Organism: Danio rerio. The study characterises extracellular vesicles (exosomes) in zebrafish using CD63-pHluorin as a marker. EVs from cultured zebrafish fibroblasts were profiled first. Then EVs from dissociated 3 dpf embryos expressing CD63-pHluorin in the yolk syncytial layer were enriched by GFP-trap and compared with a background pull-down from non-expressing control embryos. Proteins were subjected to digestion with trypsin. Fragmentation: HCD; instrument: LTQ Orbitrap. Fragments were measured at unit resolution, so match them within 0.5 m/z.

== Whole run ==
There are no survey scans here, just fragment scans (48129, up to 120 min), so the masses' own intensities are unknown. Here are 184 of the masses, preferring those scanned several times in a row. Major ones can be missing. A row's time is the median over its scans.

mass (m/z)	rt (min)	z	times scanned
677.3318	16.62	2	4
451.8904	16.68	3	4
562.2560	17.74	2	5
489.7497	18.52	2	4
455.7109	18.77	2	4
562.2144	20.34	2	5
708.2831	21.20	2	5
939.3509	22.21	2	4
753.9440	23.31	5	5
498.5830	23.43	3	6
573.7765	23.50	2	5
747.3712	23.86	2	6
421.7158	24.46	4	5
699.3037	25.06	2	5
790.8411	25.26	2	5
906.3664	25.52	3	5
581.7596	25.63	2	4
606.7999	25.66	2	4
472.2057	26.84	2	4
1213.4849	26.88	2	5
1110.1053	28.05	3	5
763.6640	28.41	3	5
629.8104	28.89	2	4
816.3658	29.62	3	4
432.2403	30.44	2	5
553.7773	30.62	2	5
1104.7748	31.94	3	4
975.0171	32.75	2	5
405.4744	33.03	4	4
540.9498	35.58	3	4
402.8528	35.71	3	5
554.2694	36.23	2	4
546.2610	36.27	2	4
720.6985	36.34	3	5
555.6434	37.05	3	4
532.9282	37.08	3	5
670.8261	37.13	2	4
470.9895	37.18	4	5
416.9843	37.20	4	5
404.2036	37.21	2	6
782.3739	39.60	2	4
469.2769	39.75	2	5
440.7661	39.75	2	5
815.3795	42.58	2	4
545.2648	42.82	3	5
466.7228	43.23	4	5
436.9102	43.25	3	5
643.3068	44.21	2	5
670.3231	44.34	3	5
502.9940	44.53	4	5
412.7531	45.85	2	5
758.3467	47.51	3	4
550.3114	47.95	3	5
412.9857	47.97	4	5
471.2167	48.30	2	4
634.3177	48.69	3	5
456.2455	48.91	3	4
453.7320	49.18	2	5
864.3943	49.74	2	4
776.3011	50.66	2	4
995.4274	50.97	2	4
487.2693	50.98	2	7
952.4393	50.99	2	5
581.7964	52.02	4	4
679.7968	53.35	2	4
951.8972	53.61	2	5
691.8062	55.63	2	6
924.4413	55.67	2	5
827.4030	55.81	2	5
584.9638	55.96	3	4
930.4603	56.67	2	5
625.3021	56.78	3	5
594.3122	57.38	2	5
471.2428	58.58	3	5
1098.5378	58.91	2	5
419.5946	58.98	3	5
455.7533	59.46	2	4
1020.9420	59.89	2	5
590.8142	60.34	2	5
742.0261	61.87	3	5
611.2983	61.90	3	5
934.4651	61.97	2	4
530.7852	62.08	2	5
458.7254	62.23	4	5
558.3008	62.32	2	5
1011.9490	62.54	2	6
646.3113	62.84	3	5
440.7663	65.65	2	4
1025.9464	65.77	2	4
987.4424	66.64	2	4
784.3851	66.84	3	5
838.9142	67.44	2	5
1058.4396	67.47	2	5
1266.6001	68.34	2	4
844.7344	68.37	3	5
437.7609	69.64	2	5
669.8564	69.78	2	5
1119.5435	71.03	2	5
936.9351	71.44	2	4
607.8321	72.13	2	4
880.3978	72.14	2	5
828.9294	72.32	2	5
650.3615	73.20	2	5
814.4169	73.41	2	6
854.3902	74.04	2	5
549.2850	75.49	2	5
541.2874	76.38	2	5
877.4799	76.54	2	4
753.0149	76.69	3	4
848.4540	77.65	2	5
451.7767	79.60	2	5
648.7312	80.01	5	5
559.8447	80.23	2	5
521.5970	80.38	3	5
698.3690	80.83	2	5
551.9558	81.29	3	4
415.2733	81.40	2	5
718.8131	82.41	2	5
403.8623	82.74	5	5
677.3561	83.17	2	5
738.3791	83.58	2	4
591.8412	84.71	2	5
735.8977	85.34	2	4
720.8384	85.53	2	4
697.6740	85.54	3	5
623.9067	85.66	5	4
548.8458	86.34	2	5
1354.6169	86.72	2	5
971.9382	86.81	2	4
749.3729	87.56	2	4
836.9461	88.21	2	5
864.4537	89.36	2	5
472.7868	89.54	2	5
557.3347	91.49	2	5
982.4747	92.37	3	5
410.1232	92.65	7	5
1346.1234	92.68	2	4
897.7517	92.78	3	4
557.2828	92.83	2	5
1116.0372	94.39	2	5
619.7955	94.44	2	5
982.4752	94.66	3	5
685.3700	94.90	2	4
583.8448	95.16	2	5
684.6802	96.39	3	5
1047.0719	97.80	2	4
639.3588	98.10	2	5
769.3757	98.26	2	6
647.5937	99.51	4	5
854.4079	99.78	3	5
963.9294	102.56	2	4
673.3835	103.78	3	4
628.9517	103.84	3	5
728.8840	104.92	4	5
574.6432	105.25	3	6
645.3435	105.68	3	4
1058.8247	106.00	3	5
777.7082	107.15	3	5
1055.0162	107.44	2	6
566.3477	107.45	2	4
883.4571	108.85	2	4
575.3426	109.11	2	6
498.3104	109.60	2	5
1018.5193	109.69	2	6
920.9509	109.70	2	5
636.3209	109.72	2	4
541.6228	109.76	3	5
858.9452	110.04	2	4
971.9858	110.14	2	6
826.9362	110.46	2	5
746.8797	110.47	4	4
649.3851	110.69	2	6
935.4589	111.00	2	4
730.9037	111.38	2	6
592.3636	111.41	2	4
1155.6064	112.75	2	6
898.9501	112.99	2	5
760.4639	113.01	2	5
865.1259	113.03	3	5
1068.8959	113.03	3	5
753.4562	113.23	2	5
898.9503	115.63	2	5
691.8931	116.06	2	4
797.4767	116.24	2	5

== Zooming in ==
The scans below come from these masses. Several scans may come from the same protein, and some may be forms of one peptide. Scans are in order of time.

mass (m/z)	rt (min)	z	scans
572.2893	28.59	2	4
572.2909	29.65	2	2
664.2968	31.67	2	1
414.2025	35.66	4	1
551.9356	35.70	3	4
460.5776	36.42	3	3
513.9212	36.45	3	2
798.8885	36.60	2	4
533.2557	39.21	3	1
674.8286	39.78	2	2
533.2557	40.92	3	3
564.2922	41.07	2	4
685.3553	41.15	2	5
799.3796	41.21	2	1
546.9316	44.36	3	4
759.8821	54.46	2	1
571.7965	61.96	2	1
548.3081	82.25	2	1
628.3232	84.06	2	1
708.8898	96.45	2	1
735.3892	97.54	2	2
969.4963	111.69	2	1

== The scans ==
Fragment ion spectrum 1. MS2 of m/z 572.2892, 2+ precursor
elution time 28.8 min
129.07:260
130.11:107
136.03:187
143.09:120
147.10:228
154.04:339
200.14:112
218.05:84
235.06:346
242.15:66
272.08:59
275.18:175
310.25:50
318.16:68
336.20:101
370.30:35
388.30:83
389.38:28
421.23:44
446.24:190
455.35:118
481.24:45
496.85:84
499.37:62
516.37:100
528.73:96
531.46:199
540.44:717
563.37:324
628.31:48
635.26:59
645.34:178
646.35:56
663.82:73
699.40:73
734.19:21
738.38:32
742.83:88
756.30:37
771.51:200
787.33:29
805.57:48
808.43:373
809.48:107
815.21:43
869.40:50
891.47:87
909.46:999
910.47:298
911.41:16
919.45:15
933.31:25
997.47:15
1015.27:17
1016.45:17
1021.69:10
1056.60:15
Likeliest peptide: SM(ox)TYEQLKK
Conf.: 99%
From: Vitellogenin 1 (vtg1, Q1LWN2)
Annotated peaks: 147.10 is y1+ | 275.18 is y2+ | 388.30 is y3+ | 516.37 is y4+ | 645.34 is y5+ | 808.43 is y6+ | 909.46 is y7+ | 455.35 is y7++ | 528.73 is y8++ | 235.06 is b2+ | 336.20 is b3+ | 756.30 is b6+ | 869.40 is b7+ | 997.47 is b8+ | 129.07 is y1-H2O+ | 370.30 is y3-H2O+ | 891.47 is y7-H2O+ | 446.24 is y7-H2O++ | 218.05 is b2-NH3+ | 318.16 is b3-H2O+ | 481.24 is b4-H2O+ | 738.38 is b6-H2O+ | 563.37 is p-H2O++ | 136.03 is imm Y | 389.38 is y3+ isotope | 646.35 is y5+ isotope | 809.48 is y6+ isotope | 910.47 is y7+ isotope

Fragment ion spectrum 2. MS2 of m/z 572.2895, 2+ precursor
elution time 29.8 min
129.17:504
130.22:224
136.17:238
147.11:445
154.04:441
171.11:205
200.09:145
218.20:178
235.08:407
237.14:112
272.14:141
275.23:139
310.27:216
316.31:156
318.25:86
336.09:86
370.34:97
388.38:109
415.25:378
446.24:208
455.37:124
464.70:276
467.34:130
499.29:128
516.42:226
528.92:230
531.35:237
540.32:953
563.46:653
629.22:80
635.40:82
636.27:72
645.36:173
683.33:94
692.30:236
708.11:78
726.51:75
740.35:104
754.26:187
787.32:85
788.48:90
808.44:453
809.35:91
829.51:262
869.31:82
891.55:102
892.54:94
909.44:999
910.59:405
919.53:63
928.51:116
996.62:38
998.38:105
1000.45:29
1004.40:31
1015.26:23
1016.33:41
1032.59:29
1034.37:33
The same precursor as scan 1. Shared peaks include scan 1's y2+, y3+, y4+, y5+, y6+, y7+, y7++ and y8++.
Likeliest peptide: SM(ox)TYEQLKK
Conf.: 99%
From: Vitellogenin 1 (vtg1, Q1LWN2)
Annotated peaks: 147.11 is y1+ | 275.23 is y2+ | 388.38 is y3+ | 516.42 is y4+ | 645.36 is y5+ | 808.44 is y6+ | 909.44 is y7+ | 455.37 is y7++ | 528.92 is y8++ | 235.08 is b2+ | 336.09 is b3+ | 869.31 is b7+ | 129.17 is y1-H2O+ | 370.34 is y3-H2O+ | 563.46 is p-H2O++ | 136.17 is imm Y | 809.35 is y6+ isotope | 910.59 is y7+ isotope

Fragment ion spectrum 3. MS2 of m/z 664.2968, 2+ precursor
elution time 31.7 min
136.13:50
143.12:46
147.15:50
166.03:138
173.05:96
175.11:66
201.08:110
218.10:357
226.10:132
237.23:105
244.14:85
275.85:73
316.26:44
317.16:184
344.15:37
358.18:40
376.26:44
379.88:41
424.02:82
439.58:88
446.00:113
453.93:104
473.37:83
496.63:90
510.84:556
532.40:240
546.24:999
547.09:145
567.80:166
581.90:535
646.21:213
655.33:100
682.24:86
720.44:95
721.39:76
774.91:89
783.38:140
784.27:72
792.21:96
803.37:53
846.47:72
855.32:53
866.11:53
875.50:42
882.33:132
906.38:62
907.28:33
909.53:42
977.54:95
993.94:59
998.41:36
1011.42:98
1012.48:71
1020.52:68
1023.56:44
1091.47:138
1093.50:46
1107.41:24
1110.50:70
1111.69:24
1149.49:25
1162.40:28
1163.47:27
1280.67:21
Likeliest peptide: GC(cam)VEVHSHNAAF
Conf.: 99%
From: Vitellogenin 1 (vtg1, Q1LWN2)
Annotated peaks: 166.03 is y1+ | 237.23 is y2+ | 646.21 is y6+ | 783.38 is y7+ | 882.33 is y8+ | 1011.42 is y9+ | 1110.50 is y10+ | 218.10 is b2+ | 317.16 is b3+ | 446.00 is b4+ | 682.24 is b6+ | 906.38 is b8+ | 453.93 is b8++ | 1020.52 is b9+ | 510.84 is b9++ | 1091.47 is b10+ | 546.24 is b10++ | 1162.40 is b11+ | 581.90 is b11++ | 1093.50 is y10-NH3+ | 655.33 is p-H2O++ | 784.27 is y7+ isotope | 907.28 is b8+ isotope | 1012.48 is y9+ isotope | 1111.69 is y10+ isotope

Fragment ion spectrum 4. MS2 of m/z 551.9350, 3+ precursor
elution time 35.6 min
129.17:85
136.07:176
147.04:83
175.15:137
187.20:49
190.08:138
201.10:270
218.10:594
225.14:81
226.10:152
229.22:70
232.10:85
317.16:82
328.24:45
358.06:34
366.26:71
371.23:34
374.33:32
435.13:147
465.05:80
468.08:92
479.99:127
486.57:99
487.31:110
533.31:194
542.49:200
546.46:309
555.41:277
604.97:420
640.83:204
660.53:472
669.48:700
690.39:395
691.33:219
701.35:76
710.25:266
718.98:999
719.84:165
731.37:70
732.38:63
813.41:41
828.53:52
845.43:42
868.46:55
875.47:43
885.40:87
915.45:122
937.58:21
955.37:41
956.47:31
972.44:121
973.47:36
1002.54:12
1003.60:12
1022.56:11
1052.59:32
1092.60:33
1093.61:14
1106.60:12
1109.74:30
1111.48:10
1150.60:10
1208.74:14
Relative to scan 3, the neutral mass is about 326.20 Da heavier. Shared peaks include scan 3's b2+ and b3+. Shifted by that mass: scan 3's y6+ to 972.44 (y8+ here), y7+ to 1109.74 (y9+ here).
Likeliest peptide: GC(cam)VEVHSH(cam)NAAFIR
Conf.: 65%
Competing matches: GC(cam)VEVH(cam)SHNAAFIR (prob. 5%)
Localization is not certain.
From: Vitellogenin 1 (vtg1, Q1LWN2), if the peptide is right
Annotated peaks for the first candidate: 175.15 is y1+ | 435.13 is y3+ | 885.40 is y7+ | 972.44 is y8+ | 486.57 is y8++ | 1109.74 is y9+ | 555.41 is y9++ | 604.97 is y10++ | 669.48 is y11++ | 718.98 is y12++ | 479.99 is y12+++ | 533.31 is y13+++ | 218.10 is b2+ | 317.16 is b3+ | 868.46 is y7-NH3+ | 955.37 is y8-NH3+ | 660.53 is y11-H2O++ | 731.37 is b13-H2O++ | 190.08 is a2+ | 956.47 is y8-NH3+ isotope | 973.47 is y8+ isotope

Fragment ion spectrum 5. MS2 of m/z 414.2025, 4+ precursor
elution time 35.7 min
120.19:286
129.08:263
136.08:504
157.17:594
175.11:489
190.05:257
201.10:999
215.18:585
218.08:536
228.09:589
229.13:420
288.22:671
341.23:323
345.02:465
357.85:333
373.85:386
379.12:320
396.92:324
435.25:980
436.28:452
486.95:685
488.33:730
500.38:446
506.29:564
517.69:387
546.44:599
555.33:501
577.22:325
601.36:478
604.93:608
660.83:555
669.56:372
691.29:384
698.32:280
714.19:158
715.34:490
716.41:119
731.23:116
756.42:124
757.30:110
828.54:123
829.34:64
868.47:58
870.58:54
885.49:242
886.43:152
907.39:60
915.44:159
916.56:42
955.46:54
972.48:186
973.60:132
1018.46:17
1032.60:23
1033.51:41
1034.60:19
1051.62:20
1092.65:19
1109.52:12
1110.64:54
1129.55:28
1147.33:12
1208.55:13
Relative to scan 3, the neutral mass is about 326.20 Da heavier. The peaks in common include that scan's b2+. Shifted by that mass: that scan's y6+ to 972.48 (y8+ here), y7+ to 1109.52 (y9+ here), y8+ to 1208.55 (y10+ here).
Likeliest peptide: GC(cam)VEVHSH(cam)NAAFIR
Conf.: 70%
From: Vitellogenin 1 (vtg1, Q1LWN2), if the peptide is right
Annotated peaks: 175.11 is y1+ | 288.22 is y2+ | 435.25 is y3+ | 506.29 is y4+ | 577.22 is y5+ | 691.29 is y6+ | 885.49 is y7+ | 972.48 is y8+ | 486.95 is y8++ | 1109.52 is y9+ | 555.33 is y9++ | 1208.55 is y10+ | 604.93 is y10++ | 669.56 is y11++ | 218.08 is b2+ | 157.17 is y1-H2O+ | 488.33 is y4-H2O+ | 868.47 is y7-NH3+ | 955.46 is y8-NH3+ | 601.36 is b11-H2O++ | 731.23 is b13-H2O++ | 190.05 is a2+ | 120.19 is imm F | 886.43 is y7+ isotope | 973.60 is y8+ isotope

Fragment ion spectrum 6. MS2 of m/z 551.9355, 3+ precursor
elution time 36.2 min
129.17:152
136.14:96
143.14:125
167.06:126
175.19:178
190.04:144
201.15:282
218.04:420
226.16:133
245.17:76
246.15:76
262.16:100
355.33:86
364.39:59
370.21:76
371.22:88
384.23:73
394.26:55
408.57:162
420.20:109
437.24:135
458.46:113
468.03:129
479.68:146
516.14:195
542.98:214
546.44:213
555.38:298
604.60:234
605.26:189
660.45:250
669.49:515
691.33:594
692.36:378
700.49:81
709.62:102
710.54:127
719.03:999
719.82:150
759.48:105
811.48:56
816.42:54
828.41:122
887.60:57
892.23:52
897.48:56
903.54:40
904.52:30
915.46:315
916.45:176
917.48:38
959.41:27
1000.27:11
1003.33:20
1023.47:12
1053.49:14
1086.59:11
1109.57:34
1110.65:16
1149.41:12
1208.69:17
Against scan 3, this peptide measures about 326.21 Da heavier. Recurring here: scan 3's b2+. Moved by the same mass: that scan's y7+ to 1109.57 (y9+ here), y8+ to 1208.69 (y10+ here).
Likeliest peptide: GC(cam)VEVH(cam)SHNAAFIR
Conf.: 90%
From: Vitellogenin 1 (vtg1, Q1LWN2)
Annotated peaks: 175.19 is y1+ | 691.33 is y6+ | 828.41 is y7+ | 915.46 is y8+ | 458.46 is y8++ | 1109.57 is y9+ | 555.38 is y9++ | 1208.69 is y10+ | 605.26 is y10++ | 669.49 is y11++ | 719.03 is y12++ | 479.68 is y12+++ | 218.04 is b2+ | 370.21 is b6++ | 811.48 is y7-NH3+ | 897.48 is y8-H2O+ | 660.45 is y11-H2O++ | 190.04 is a2+ | 916.45 is y8+ isotope | 1110.65 is y9+ isotope

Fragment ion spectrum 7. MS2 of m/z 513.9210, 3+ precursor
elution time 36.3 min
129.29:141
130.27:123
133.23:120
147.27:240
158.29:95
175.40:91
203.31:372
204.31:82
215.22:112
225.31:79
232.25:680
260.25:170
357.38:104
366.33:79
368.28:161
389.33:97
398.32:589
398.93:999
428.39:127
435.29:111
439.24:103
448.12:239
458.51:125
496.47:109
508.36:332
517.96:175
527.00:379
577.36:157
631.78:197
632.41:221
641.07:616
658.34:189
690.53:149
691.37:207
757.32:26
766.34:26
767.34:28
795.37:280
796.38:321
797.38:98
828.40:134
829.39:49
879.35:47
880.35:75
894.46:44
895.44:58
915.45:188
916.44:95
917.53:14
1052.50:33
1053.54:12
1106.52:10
Compared with scan 6, this peptide measures about 114.04 Da lighter. The peaks in common include that scan's y6+, y7+, y8+ and y8++.
Likeliest peptide: C(cam)VEVHSHNAAFIR
Conf.: 99%
From: Vitellogenin 1 (vtg1, Q1LWN2)
Annotated peaks: 435.29 is y3+ | 577.36 is y5+ | 691.37 is y6+ | 828.40 is y7+ | 915.45 is y8+ | 458.51 is y8++ | 1052.50 is y9+ | 527.00 is y9++ | 641.07 is y11++ | 690.53 is y12++ | 631.78 is y11-H2O++ | 517.96 is b9++ or y9-H2O++ | 829.39 is y7+ isotope | 916.44 is y8+ isotope | 1053.54 is y9+ isotope

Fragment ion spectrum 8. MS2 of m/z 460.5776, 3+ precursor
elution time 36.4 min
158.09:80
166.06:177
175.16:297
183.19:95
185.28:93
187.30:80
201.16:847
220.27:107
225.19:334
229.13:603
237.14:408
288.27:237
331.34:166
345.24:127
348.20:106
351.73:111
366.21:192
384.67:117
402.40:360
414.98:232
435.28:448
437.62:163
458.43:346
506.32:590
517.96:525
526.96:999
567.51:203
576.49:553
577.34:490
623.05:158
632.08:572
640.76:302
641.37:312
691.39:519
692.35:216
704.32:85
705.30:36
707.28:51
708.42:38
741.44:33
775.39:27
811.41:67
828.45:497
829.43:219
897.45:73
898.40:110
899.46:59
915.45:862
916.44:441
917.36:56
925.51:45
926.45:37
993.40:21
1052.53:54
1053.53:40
Against scan 7, this peptide measures about 160.03 Da lighter. Recurring here: scan 7's y5+, y6+, y7+, y8+, y8++, y9+, y9++ and y11++.
Likeliest peptide: VEVHSHNAAFIR
Conf.: 99%
From: Vitellogenin 1 (vtg1, Q1LWN2)
Annotated peaks: 175.16 is y1+ | 288.27 is y2+ | 435.28 is y3+ | 506.32 is y4+ | 577.34 is y5+ | 691.39 is y6+ | 828.45 is y7+ | 414.98 is y7++ | 915.45 is y8+ | 458.43 is y8++ | 1052.53 is y9+ | 526.96 is y9++ | 351.73 is y9+++ | 576.49 is y10++ | 384.67 is y10+++ | 640.76 is y11++ | 229.13 is b2+ | 345.24 is b6++ | 402.40 is b7++ | 437.62 is b8++ | 158.09 is y1-NH3+ | 811.41 is y7-NH3+ | 897.45 is y8-H2O+ | 567.51 is y10-H2O++ | 201.16 is a2+ | 692.35 is y6+ isotope | 829.43 is y7+ isotope | 916.44 is y8+ isotope | 1053.53 is y9+ isotope

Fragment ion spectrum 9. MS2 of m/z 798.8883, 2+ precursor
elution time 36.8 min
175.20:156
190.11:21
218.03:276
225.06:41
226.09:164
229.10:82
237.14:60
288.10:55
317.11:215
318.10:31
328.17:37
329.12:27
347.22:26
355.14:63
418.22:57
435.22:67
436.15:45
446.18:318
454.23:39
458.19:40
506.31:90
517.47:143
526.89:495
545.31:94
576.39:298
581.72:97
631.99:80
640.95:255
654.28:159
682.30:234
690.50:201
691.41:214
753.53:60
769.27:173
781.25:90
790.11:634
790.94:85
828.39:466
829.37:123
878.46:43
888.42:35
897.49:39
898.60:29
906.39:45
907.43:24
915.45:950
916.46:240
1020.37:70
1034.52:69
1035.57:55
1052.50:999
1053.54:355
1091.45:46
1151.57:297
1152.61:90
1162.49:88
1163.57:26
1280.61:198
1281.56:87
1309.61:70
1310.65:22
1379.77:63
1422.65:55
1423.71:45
Against scan 6, the neutral mass is about 57.02 Da lighter. Shared peaks include scan 6's b2+, y1+, y6+, y7+, y8+ and y8++. Moved by the same mass, divided by the ion's charge: scan 6's y9+ to 1052.50, y9++ to 526.89, y10+ to 1151.57, y10++ to 576.39, y11++ to 640.95.
Likeliest peptide: GC(cam)VEVHSHNAAFIR
Conf.: 99%
From: Vitellogenin 1 (vtg1, Q1LWN2)
Annotated peaks: 175.20 is y1+ | 288.10 is y2+ | 435.22 is y3+ | 506.31 is y4+ | 691.41 is y6+ | 828.39 is y7+ | 915.45 is y8+ | 458.19 is y8++ | 1052.50 is y9+ | 526.89 is y9++ | 1151.57 is y10+ | 576.39 is y10++ | 1280.61 is y11+ | 640.95 is y11++ | 1379.77 is y12+ | 690.50 is y12++ | 218.03 is b2+ | 317.11 is b3+ | 446.18 is b4+ | 545.31 is b5+ | 682.30 is b6+ | 769.27 is b7+ | 906.39 is b8+ | 1020.37 is b9+ | 1091.45 is b10+ | 1162.49 is b11+ | 581.72 is b11++ | 1309.61 is b12+ | 1422.65 is b13+ | 897.49 is y8-H2O+ | 1034.52 is y9-H2O+ | 631.99 is y11-H2O++ | 888.42 is b8-H2O+ | 190.11 is a2+ | 654.28 is a6+ | 878.46 is a8+ | 790.11 is p-H2O++ | 829.37 is y7+ isotope | 898.60 is y8-H2O+ isotope | 907.43 is b8+ isotope | 916.46 is y8+ isotope | 1053.54 is y9+ isotope | 1152.61 is y10+ isotope | 1163.57 is b11+ isotope | 1281.56 is y11+ isotope | 1310.65 is b12+ isotope | 1423.71 is b13+ isotope

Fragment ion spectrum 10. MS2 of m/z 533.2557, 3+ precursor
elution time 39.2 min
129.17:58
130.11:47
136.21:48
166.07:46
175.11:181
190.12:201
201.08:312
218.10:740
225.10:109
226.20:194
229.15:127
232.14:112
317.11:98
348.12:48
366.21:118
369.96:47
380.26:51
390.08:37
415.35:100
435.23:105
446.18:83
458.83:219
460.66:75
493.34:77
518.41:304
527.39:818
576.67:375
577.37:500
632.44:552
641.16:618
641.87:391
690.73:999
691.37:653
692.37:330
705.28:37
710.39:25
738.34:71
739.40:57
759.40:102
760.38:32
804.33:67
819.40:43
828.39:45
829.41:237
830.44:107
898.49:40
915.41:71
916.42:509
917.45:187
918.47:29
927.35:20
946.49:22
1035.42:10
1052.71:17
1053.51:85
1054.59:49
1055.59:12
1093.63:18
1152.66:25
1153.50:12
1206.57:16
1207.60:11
Compared with scan 9, this peptide measures about 0.98 Da heavier. Recurring here: scan 9's b3+, b4+, y1+, y3+, y10++, y11++ and y12++.
Likeliest peptide: GC(cam)VEVHSHN(deam)AAFIR
Conf.: 95%
From: Vitellogenin 1 (vtg1, Q1LWN2)
Annotated peaks: 175.11 is y1+ | 435.23 is y3+ | 577.37 is y5+ | 692.37 is y6+ | 829.41 is y7+ | 415.35 is y7++ | 916.42 is y8+ | 458.83 is y8++ | 1053.51 is y9+ | 1152.66 is y10+ | 576.67 is y10++ | 641.16 is y11++ | 690.73 is y12++ | 317.11 is b3+ | 446.18 is b4+ | 898.49 is y8-H2O+ | 518.41 is y9-H2O++ | 632.44 is y11-H2O++ | 190.12 is a2+ | 218.10 is b2+ or y3++ | 830.44 is y7+ isotope | 917.45 is y8+ isotope | 1054.59 is y9+ isotope | 1153.50 is y10+ isotope

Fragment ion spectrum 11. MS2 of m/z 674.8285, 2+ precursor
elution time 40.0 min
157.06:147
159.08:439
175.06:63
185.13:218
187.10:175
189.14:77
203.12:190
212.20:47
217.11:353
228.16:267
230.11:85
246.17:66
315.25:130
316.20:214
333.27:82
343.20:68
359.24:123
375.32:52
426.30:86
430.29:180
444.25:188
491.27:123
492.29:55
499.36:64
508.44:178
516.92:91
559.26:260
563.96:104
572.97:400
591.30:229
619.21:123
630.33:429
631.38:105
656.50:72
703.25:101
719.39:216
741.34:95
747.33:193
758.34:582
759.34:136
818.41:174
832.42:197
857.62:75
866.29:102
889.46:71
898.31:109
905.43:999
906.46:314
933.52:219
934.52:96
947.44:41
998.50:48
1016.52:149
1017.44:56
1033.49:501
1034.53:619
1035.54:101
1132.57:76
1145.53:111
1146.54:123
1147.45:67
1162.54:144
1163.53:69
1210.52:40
Likeliest peptide: TDVQFQAEARPS
Conf.: 99%
From: Vitellogenin 1 (vtg1, Q1LWN2)
Annotated peaks: 203.12 is y2+ | 359.24 is y3+ | 430.29 is y4+ | 559.26 is y5+ | 630.33 is y6+ | 758.34 is y7+ | 905.43 is y8+ | 1033.49 is y9+ | 1132.57 is y10+ | 217.11 is b2+ | 316.20 is b3+ | 444.25 is b4+ | 591.30 is b5+ | 719.39 is b6+ | 1146.54 is b10+ | 185.13 is y2-H2O+ | 741.34 is y7-NH3+ | 1016.52 is y9-NH3+ | 508.44 is y9-H2O++ | 426.30 is b4-H2O+ | 189.14 is a2+ | 631.38 is y6+ isotope | 759.34 is y7+ isotope | 906.46 is y8+ isotope | 1017.44 is y9-NH3+ isotope | 1147.45 is b10+ isotope

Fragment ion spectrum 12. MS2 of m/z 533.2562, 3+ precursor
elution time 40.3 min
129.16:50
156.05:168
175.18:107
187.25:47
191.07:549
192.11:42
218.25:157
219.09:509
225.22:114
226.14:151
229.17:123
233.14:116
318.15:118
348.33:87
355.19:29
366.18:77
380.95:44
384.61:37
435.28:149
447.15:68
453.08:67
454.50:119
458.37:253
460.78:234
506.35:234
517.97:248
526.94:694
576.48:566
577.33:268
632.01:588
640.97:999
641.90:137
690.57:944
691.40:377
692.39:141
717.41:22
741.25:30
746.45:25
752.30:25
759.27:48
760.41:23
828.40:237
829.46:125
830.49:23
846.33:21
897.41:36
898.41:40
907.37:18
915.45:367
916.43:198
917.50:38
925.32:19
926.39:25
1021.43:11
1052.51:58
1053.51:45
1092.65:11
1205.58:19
Likeliest peptide: no reliable match

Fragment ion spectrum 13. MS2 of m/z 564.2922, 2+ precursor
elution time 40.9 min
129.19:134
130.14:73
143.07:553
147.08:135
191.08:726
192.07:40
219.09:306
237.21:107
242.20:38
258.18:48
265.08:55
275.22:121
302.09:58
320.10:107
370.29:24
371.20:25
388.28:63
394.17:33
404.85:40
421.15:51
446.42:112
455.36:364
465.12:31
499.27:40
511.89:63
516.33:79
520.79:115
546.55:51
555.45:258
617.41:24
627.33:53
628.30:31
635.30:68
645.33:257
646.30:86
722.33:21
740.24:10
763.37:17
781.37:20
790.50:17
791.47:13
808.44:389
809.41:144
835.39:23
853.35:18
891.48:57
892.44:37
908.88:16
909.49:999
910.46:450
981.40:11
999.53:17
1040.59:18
Compared with scan 1, this peptide measures about 15.99 Da lighter. Shared peaks include scan 1's y1+, y2+, y3+, y4+, y5+, y6+, y7+ and y7++. Moved by the same mass: scan 1's b2+ to 219.09, b3+ to 320.10, b6+ to 740.24, b7+ to 853.35, b8+ to 981.40.
Likeliest peptide: SMTYEQLKK
Conf.: 99%
From: Vitellogenin 1 (vtg1, Q1LWN2)
Annotated peaks: 147.08 is y1+ | 275.22 is y2+ | 388.28 is y3+ | 516.33 is y4+ | 645.33 is y5+ | 808.44 is y6+ | 404.85 is y6++ | 909.49 is y7+ | 455.36 is y7++ | 520.79 is y8++ | 219.09 is b2+ | 320.10 is b3+ | 740.24 is b6+ | 853.35 is b7+ | 981.40 is b8+ | 129.19 is y1-H2O+ | 258.18 is y2-NH3+ | 370.29 is y3-H2O+ | 371.20 is y3-NH3+ | 499.27 is y4-NH3+ | 627.33 is y5-H2O+ | 891.48 is y7-H2O+ | 446.42 is y7-H2O++ | 511.89 is y8-H2O++ | 302.09 is b3-H2O+ | 465.12 is b4-H2O+ | 722.33 is b6-H2O+ | 835.39 is b7-H2O+ | 191.08 is a2+ | 555.45 is p-H2O++ | 646.30 is y5+ isotope | 809.41 is y6+ isotope | 910.46 is y7+ isotope

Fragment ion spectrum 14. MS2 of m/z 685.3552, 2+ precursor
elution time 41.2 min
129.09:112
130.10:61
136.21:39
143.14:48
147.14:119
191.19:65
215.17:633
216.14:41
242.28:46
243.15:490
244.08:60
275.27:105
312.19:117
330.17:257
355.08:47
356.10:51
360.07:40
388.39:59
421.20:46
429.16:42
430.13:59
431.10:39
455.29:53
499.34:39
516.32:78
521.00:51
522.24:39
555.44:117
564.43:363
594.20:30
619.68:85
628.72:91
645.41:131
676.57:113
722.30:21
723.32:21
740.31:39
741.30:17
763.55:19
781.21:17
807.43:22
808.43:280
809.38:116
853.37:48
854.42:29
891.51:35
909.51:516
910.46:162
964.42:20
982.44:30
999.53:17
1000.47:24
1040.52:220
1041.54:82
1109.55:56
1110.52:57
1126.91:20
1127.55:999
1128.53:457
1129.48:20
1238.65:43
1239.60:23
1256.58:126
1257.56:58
Relative to scan 13, the neutral mass is about 242.13 Da heavier. Shared peaks include scan 13's y2+, y3+, y4+, y5+, y6+, y7+, y7++ and y8++. Moved by the same mass: scan 13's b6+ to 982.44 (b8+ here).
Likeliest peptide: LESMTYEQLKK
Conf.: 99%
From: Vitellogenin 1 (vtg1, Q1LWN2)
Annotated peaks: 147.14 is y1+ | 275.27 is y2+ | 388.39 is y3+ | 516.32 is y4+ | 645.41 is y5+ | 808.43 is y6+ | 909.51 is y7+ | 455.29 is y7++ | 1040.52 is y8+ | 521.00 is y8++ | 1127.55 is y9+ | 564.43 is y9++ | 1256.58 is y10+ | 628.72 is y10++ | 243.15 is b2+ | 330.17 is b3+ | 982.44 is b8+ | 129.09 is y1-H2O+ | 499.34 is y4-NH3+ | 891.51 is y7-H2O+ | 1109.55 is y9-H2O+ | 1110.52 is y9-NH3+ | 555.44 is y9-H2O++ | 1238.65 is y10-H2O+ | 312.19 is b3-H2O+ | 964.42 is b8-H2O+ | 215.17 is a2+ | 676.57 is p-H2O++ | 136.21 is imm Y | 809.38 is y6+ isotope | 910.46 is y7+ isotope | 1041.54 is y8+ isotope | 1128.53 is y9+ isotope | 1257.56 is y10+ isotope

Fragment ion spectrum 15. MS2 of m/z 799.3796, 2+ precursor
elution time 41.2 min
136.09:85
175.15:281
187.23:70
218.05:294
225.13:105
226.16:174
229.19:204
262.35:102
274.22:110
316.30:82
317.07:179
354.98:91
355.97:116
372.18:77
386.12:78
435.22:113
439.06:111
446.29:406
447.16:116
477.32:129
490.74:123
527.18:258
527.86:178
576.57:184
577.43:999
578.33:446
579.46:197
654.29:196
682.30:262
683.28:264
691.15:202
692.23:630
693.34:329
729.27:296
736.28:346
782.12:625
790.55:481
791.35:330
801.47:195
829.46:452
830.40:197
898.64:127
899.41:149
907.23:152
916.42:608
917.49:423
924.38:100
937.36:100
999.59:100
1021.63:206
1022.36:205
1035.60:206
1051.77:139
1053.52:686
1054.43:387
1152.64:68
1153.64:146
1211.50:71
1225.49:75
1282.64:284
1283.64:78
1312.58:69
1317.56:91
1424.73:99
The same neutral mass as scan 10, at another charge, but 2 min later. Shared peaks include scan 10's y3+, y5+, y6+, y7+, y8+, y9+, y10+ and y12++.
Likeliest peptide: GC(cam)VEVHSHN(deam)AAFIR
Conf.: 98%
From: Vitellogenin 1 (vtg1, Q1LWN2)
Annotated peaks: 175.15 is y1+ | 435.22 is y3+ | 577.43 is y5+ | 692.23 is y6+ | 829.46 is y7+ | 916.42 is y8+ | 1053.52 is y9+ | 1152.64 is y10+ | 691.15 is y12++ | 218.05 is b2+ | 317.07 is b3+ | 446.29 is b4+ | 682.30 is b6+ | 899.41 is y8-NH3+ | 1035.60 is y9-H2O+ | 654.29 is a6+ | 527.18 is b5-H2O+ or y9++ | 790.55 is p-H2O++ | 447.16 is b4+ isotope | 578.33 is y5+ isotope | 693.34 is y6+ isotope | 830.40 is y7+ isotope | 917.49 is y8+ isotope | 1054.43 is y9+ isotope

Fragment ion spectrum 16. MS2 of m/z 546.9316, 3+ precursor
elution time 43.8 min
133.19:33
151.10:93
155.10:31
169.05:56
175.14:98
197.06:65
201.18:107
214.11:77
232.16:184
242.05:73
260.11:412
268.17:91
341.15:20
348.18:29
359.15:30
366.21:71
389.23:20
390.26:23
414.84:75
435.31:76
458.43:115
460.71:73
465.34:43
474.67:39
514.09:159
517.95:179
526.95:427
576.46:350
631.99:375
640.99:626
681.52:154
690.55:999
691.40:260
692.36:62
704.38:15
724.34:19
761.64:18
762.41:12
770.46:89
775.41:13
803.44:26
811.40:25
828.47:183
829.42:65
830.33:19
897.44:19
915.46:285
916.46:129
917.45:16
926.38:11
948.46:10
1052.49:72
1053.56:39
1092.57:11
Compared with scan 6, this peptide measures about 15.01 Da lighter. The peaks in common include that scan's y1+, y6+, y7+, y8+ and y8++.
Likeliest peptide: (ac)-GC(cam)VEVHSHNAAFIR
Conf.: 85%
From: Vitellogenin 1 (vtg1, Q1LWN2)
Annotated peaks: 175.14 is y1+ | 435.31 is y3+ | 691.40 is y6+ | 828.47 is y7+ | 414.84 is y7++ | 915.46 is y8+ | 458.43 is y8++ | 1052.49 is y9+ | 526.95 is y9++ | 576.46 is y10++ | 640.99 is y11++ | 690.55 is y12++ | 460.71 is y12+++ | 770.46 is y13++ | 514.09 is y13+++ | 260.11 is b2+ | 359.15 is b3+ | 724.34 is b6+ | 811.40 is b7+ | 948.46 is b8+ | 474.67 is b8++ | 517.95 is y9-H2O++ | 631.99 is y11-H2O++ | 681.52 is y12-H2O++ | 242.05 is b2-H2O+ | 232.16 is a2+ | 692.36 is y6+ isotope | 829.42 is y7+ isotope | 916.46 is y8+ isotope | 1053.56 is y9+ isotope

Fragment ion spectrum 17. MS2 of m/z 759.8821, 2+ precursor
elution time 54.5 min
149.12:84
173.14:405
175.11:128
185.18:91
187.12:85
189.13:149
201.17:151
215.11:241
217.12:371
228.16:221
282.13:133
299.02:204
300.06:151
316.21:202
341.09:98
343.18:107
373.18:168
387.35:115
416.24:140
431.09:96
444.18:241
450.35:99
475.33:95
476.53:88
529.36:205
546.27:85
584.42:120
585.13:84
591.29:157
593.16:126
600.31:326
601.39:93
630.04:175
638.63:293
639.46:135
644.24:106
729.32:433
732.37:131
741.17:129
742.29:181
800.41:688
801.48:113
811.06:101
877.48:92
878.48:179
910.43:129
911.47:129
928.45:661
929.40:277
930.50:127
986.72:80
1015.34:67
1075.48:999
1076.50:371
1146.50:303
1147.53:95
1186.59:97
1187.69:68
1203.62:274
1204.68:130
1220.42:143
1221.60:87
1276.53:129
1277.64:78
Against scan 11, this peptide measures about 170.11 Da heavier. The peaks in common include scan 11's b2+, b3+, b4+, b5+ and b10+. Moved by the same mass: that scan's y2+ to 373.18 (y4+ here), y3+ to 529.36 (y5+ here), y4+ to 600.31 (y6+ here), y5+ to 729.32 (y7+ here), y6+ to 800.41 (y8+ here).
Likeliest peptide: TDVQFQAEARPSVA
Conf.: 99%
From: Vitellogenin 1 (vtg1, Q1LWN2)
Annotated peaks: 189.13 is y2+ | 373.18 is y4+ | 529.36 is y5+ | 600.31 is y6+ | 729.32 is y7+ | 800.41 is y8+ | 928.45 is y9+ | 1075.48 is y10+ | 1203.62 is y11+ | 217.12 is b2+ | 316.21 is b3+ | 444.18 is b4+ | 591.29 is b5+ | 1146.50 is b10+ | 910.43 is y9-H2O+ | 911.47 is y9-NH3+ | 1186.59 is y11-NH3+ | 416.24 is a4+ | 601.39 is y6+ isotope | 801.48 is y8+ isotope | 929.40 is y9+ isotope | 1076.50 is y10+ isotope | 1147.53 is b10+ isotope | 1187.69 is y11-NH3+ isotope | 1204.68 is y11+ isotope

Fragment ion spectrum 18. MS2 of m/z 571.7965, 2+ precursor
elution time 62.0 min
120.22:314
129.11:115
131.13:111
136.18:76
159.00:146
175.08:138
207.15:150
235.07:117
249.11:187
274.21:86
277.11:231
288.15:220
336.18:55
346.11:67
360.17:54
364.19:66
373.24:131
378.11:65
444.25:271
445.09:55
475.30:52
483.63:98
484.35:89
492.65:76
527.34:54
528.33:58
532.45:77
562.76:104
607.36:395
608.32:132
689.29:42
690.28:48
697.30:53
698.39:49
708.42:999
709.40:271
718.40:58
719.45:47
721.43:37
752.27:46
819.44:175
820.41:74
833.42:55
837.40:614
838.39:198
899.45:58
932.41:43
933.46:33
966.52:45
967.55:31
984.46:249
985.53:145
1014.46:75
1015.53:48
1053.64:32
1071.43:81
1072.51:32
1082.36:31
Likeliest peptide: ASFETYAVVR
Conf.: 99%
From: Vitellogenin 1 (vtg1, Q1LWN2)
Annotated peaks: 175.08 is y1+ | 274.21 is y2+ | 373.24 is y3+ | 444.25 is y4+ | 607.36 is y5+ | 708.42 is y6+ | 837.40 is y7+ | 984.46 is y8+ | 492.65 is y8++ | 1071.43 is y9+ | 159.00 is b2+ | 690.28 is y6-H2O+ | 819.44 is y7-H2O+ | 966.52 is y8-H2O+ | 1053.64 is y9-H2O+ | 288.15 is b3-H2O+ | 752.27 is b7-H2O+ | 131.13 is a2+ | 562.76 is p-H2O++ | 120.22 is imm F | 136.18 is imm Y | 445.09 is y4+ isotope | 608.32 is y5+ isotope | 709.40 is y6+ isotope | 838.39 is y7+ isotope | 985.53 is y8+ isotope | 1072.51 is y9+ isotope

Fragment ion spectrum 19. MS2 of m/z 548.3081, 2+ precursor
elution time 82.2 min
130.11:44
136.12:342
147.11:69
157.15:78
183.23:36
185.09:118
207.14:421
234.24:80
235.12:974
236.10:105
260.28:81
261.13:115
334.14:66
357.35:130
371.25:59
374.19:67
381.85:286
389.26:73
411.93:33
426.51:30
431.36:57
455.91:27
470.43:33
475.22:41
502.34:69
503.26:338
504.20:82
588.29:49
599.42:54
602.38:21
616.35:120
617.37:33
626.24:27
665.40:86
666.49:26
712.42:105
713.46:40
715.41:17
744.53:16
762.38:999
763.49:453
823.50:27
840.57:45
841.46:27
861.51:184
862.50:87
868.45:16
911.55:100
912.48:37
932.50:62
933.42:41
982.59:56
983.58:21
Likeliest peptide: YAVPYIEIK
Conf.: 99%
From: Vitellogenin 1 (vtg1, Q1LWN2)
Annotated peaks: 147.11 is y1+ | 260.28 is y2+ | 389.26 is y3+ | 502.34 is y4+ | 665.40 is y5+ | 762.38 is y6+ | 381.85 is y6++ | 861.51 is y7+ | 235.12 is b2+ | 334.14 is b3+ | 130.11 is y1-NH3+ | 371.25 is y3-H2O+ | 744.53 is y6-H2O+ | 207.14 is a2+ | 666.49 is y5+ isotope | 763.49 is y6+ isotope | 862.50 is y7+ isotope

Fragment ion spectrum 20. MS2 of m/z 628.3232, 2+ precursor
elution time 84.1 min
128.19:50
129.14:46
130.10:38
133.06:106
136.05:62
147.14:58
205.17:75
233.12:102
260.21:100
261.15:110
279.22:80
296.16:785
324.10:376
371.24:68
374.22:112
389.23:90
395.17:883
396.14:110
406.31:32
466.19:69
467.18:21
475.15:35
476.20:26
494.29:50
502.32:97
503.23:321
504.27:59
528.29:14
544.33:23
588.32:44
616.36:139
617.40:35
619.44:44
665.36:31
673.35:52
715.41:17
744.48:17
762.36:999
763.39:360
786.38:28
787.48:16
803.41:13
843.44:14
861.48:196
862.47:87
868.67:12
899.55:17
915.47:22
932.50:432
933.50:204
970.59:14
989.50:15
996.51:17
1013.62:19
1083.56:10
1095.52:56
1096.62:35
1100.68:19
Against scan 19, the neutral mass is about 160.03 Da heavier. Recurring here: scan 19's y1+, y2+, y3+, y4+, y5+, y6+ and y7+. Moved by the same mass: scan 19's b2+ to 395.17 (b3+ here), b3+ to 494.29 (b4+ here).
Likeliest peptide: C(cam)YAVPYIEIK
Conf.: 99%
From: Vitellogenin 1 (vtg1, Q1LWN2)
Annotated peaks: 147.14 is y1+ | 260.21 is y2+ | 389.23 is y3+ | 502.32 is y4+ | 665.36 is y5+ | 762.36 is y6+ | 861.48 is y7+ | 932.50 is y8+ | 1095.52 is y9+ | 324.10 is b2+ | 395.17 is b3+ | 494.29 is b4+ | 996.51 is b8+ | 371.24 is y3-H2O+ | 915.47 is y8-NH3+ | 133.06 is a1+ | 296.16 is a2+ | 466.19 is a4+ | 619.44 is p-H2O++ | 136.05 is imm Y | 396.14 is b3+ isotope | 763.39 is y6+ isotope | 862.47 is y7+ isotope | 933.50 is y8+ isotope | 1096.62 is y9+ isotope

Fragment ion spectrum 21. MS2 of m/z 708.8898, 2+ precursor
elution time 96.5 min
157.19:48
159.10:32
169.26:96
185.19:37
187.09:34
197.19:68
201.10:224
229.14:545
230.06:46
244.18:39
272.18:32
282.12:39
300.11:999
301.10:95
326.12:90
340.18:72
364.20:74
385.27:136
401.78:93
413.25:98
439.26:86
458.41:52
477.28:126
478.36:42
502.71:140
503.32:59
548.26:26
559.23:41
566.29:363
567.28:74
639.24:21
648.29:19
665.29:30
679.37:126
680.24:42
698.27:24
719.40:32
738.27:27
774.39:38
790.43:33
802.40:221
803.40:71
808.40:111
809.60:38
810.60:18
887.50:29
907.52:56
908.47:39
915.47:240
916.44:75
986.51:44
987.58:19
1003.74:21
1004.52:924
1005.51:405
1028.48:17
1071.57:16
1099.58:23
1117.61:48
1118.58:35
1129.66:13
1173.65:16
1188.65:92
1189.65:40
Likeliest peptide: VEALPVELPEHIA
Conf.: 99%
From: Vitellogenin 1 (vtg1, Q1LWN2)
Annotated peaks: 340.18 is y3+ | 566.29 is y5+ | 679.37 is y6+ | 808.40 is y7+ | 907.52 is y8+ | 1004.52 is y9+ | 502.71 is y9++ | 1117.61 is y10+ | 1188.65 is y11+ | 229.14 is b2+ | 300.11 is b3+ | 413.25 is b4+ | 738.27 is b7+ | 185.19 is y2-H2O+ | 548.26 is y5-H2O+ | 790.43 is y7-H2O+ | 986.51 is y9-H2O+ | 1099.58 is y10-H2O+ | 282.12 is b3-H2O+ | 201.10 is a2+ | 272.18 is a3+ | 385.27 is a4+ | 567.28 is y5+ isotope | 680.24 is y6+ isotope | 908.47 is y8+ isotope | 987.58 is y9-H2O+ isotope | 1005.51 is y9+ isotope | 1118.58 is y10+ isotope | 1189.65 is y11+ isotope

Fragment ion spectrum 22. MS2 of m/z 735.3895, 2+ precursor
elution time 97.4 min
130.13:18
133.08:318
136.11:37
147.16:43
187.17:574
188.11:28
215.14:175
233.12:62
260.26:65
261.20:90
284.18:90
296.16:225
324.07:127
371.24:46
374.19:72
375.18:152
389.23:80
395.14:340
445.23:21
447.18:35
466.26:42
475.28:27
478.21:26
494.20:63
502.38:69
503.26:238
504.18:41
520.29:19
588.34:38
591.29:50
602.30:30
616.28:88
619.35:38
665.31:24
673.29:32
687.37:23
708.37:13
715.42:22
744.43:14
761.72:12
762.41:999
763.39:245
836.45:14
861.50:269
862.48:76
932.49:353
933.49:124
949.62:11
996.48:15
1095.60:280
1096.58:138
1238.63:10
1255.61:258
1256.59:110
Against scan 20, this peptide measures about 214.13 Da heavier. Shared peaks include scan 20's y2+, y3+, y4+, y5+, y6+, y7+, y8+ and y9+. Moved by the same mass: that scan's b4+ to 708.37 (b6+ here).
Likeliest peptide: TLC(cam)YAVPYIEIK
Conf.: 99%
From: Vitellogenin 1 (vtg1, Q1LWN2)
Annotated peaks: 147.16 is y1+ | 260.26 is y2+ | 389.23 is y3+ | 502.38 is y4+ | 665.31 is y5+ | 762.41 is y6+ | 861.50 is y7+ | 932.49 is y8+ | 1095.60 is y9+ | 1255.61 is y10+ | 215.14 is b2+ | 375.18 is b3+ | 708.37 is b6+ | 130.13 is y1-NH3+ | 371.24 is y3-H2O+ | 744.43 is y6-H2O+ | 1238.63 is y10-NH3+ | 619.35 is y10-H2O++ | 520.29 is b4-H2O+ | 591.29 is b5-H2O+ | 187.17 is a2+ | 136.11 is imm Y | 763.39 is y6+ isotope | 862.48 is y7+ isotope | 933.49 is y8+ isotope | 1096.58 is y9+ isotope | 1256.59 is y10+ isotope

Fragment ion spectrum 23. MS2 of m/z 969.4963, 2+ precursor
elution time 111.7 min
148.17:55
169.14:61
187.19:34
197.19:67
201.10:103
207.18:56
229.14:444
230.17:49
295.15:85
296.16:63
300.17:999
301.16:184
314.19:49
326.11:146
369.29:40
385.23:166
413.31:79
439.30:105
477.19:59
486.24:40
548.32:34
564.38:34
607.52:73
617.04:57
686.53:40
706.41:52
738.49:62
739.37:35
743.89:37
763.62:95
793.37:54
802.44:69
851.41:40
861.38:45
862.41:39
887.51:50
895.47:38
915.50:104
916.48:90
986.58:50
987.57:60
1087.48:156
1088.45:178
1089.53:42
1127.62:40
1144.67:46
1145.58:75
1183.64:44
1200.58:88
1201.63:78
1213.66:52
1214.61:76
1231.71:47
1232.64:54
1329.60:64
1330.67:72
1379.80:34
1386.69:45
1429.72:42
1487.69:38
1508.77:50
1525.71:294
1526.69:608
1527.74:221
Relative to scan 21, the neutral mass is about 521.21 Da heavier. Recurring here: scan 21's b2+, b3+, b4+ and b7+. Moved by the same mass: scan 21's y3+ to 861.38 (y8+ here), y5+ to 1087.48 (y10+ here), y6+ to 1200.58 (y11+ here), y7+ to 1329.60 (y12+ here), y9+ to 1525.71 (y14+ here).
Likeliest peptide: VEALPVELPEHIASASFE
Conf.: 99%
From: Vitellogenin 1 (vtg1, Q1LWN2)
Annotated peaks: 148.17 is y1+ | 295.15 is y2+ | 861.38 is y8+ | 1087.48 is y10+ | 1200.58 is y11+ | 1329.60 is y12+ | 1525.71 is y14+ | 763.62 is y14++ | 229.14 is b2+ | 300.17 is b3+ | 413.31 is b4+ | 738.49 is b7+ | 851.41 is b8+ | 1214.61 is b11+ | 706.41 is y7-H2O+ | 201.10 is a2+ | 385.23 is a4+ | 739.37 is b7+ isotope | 1201.63 is y11+ isotope

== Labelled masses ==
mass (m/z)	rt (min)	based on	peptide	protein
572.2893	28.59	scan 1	SM(ox)TYEQLKK	vtg1
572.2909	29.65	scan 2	SM(ox)TYEQLKK	vtg1
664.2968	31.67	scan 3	GC(cam)VEVHSHNAAF	vtg1
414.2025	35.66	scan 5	GC(cam)VEVHSH(cam)NAAFIR (uncertain)	vtg1, if the peptide is right
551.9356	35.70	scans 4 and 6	GC(cam)VEVH(cam)SHNAAFIR	vtg1
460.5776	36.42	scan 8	VEVHSHNAAFIR	vtg1
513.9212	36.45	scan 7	C(cam)VEVHSHNAAFIR	vtg1
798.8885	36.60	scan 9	GC(cam)VEVHSHNAAFIR	vtg1
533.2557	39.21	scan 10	GC(cam)VEVHSHN(deam)AAFIR	vtg1
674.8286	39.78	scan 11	TDVQFQAEARPS	vtg1
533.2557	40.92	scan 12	not assigned	-
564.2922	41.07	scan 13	SMTYEQLKK	vtg1
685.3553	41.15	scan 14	LESMTYEQLKK	vtg1
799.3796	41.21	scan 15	GC(cam)VEVHSHN(deam)AAFIR	vtg1
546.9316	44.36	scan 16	(ac)-GC(cam)VEVHSHNAAFIR	vtg1
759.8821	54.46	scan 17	TDVQFQAEARPSVA	vtg1
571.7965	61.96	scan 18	ASFETYAVVR	vtg1
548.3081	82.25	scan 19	YAVPYIEIK	vtg1
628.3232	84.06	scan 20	C(cam)YAVPYIEIK	vtg1
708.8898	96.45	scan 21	VEALPVELPEHIA	vtg1
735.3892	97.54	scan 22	TLC(cam)YAVPYIEIK	vtg1
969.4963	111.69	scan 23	VEALPVELPEHIASASFE	vtg1

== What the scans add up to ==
- Scans 1, 2, 3, 6, 7, 8, 9, 10, 11, 13, 14, 15, 16, 17, 18, 19, 20, 21, 22 and 23: 14 peptides of Vitellogenin 1 (vtg1, Q1LWN2). These scans cover residues 828-852, 897-920 and 969-994 of its 1362 residues. Scans 4 and 5 may belong here too.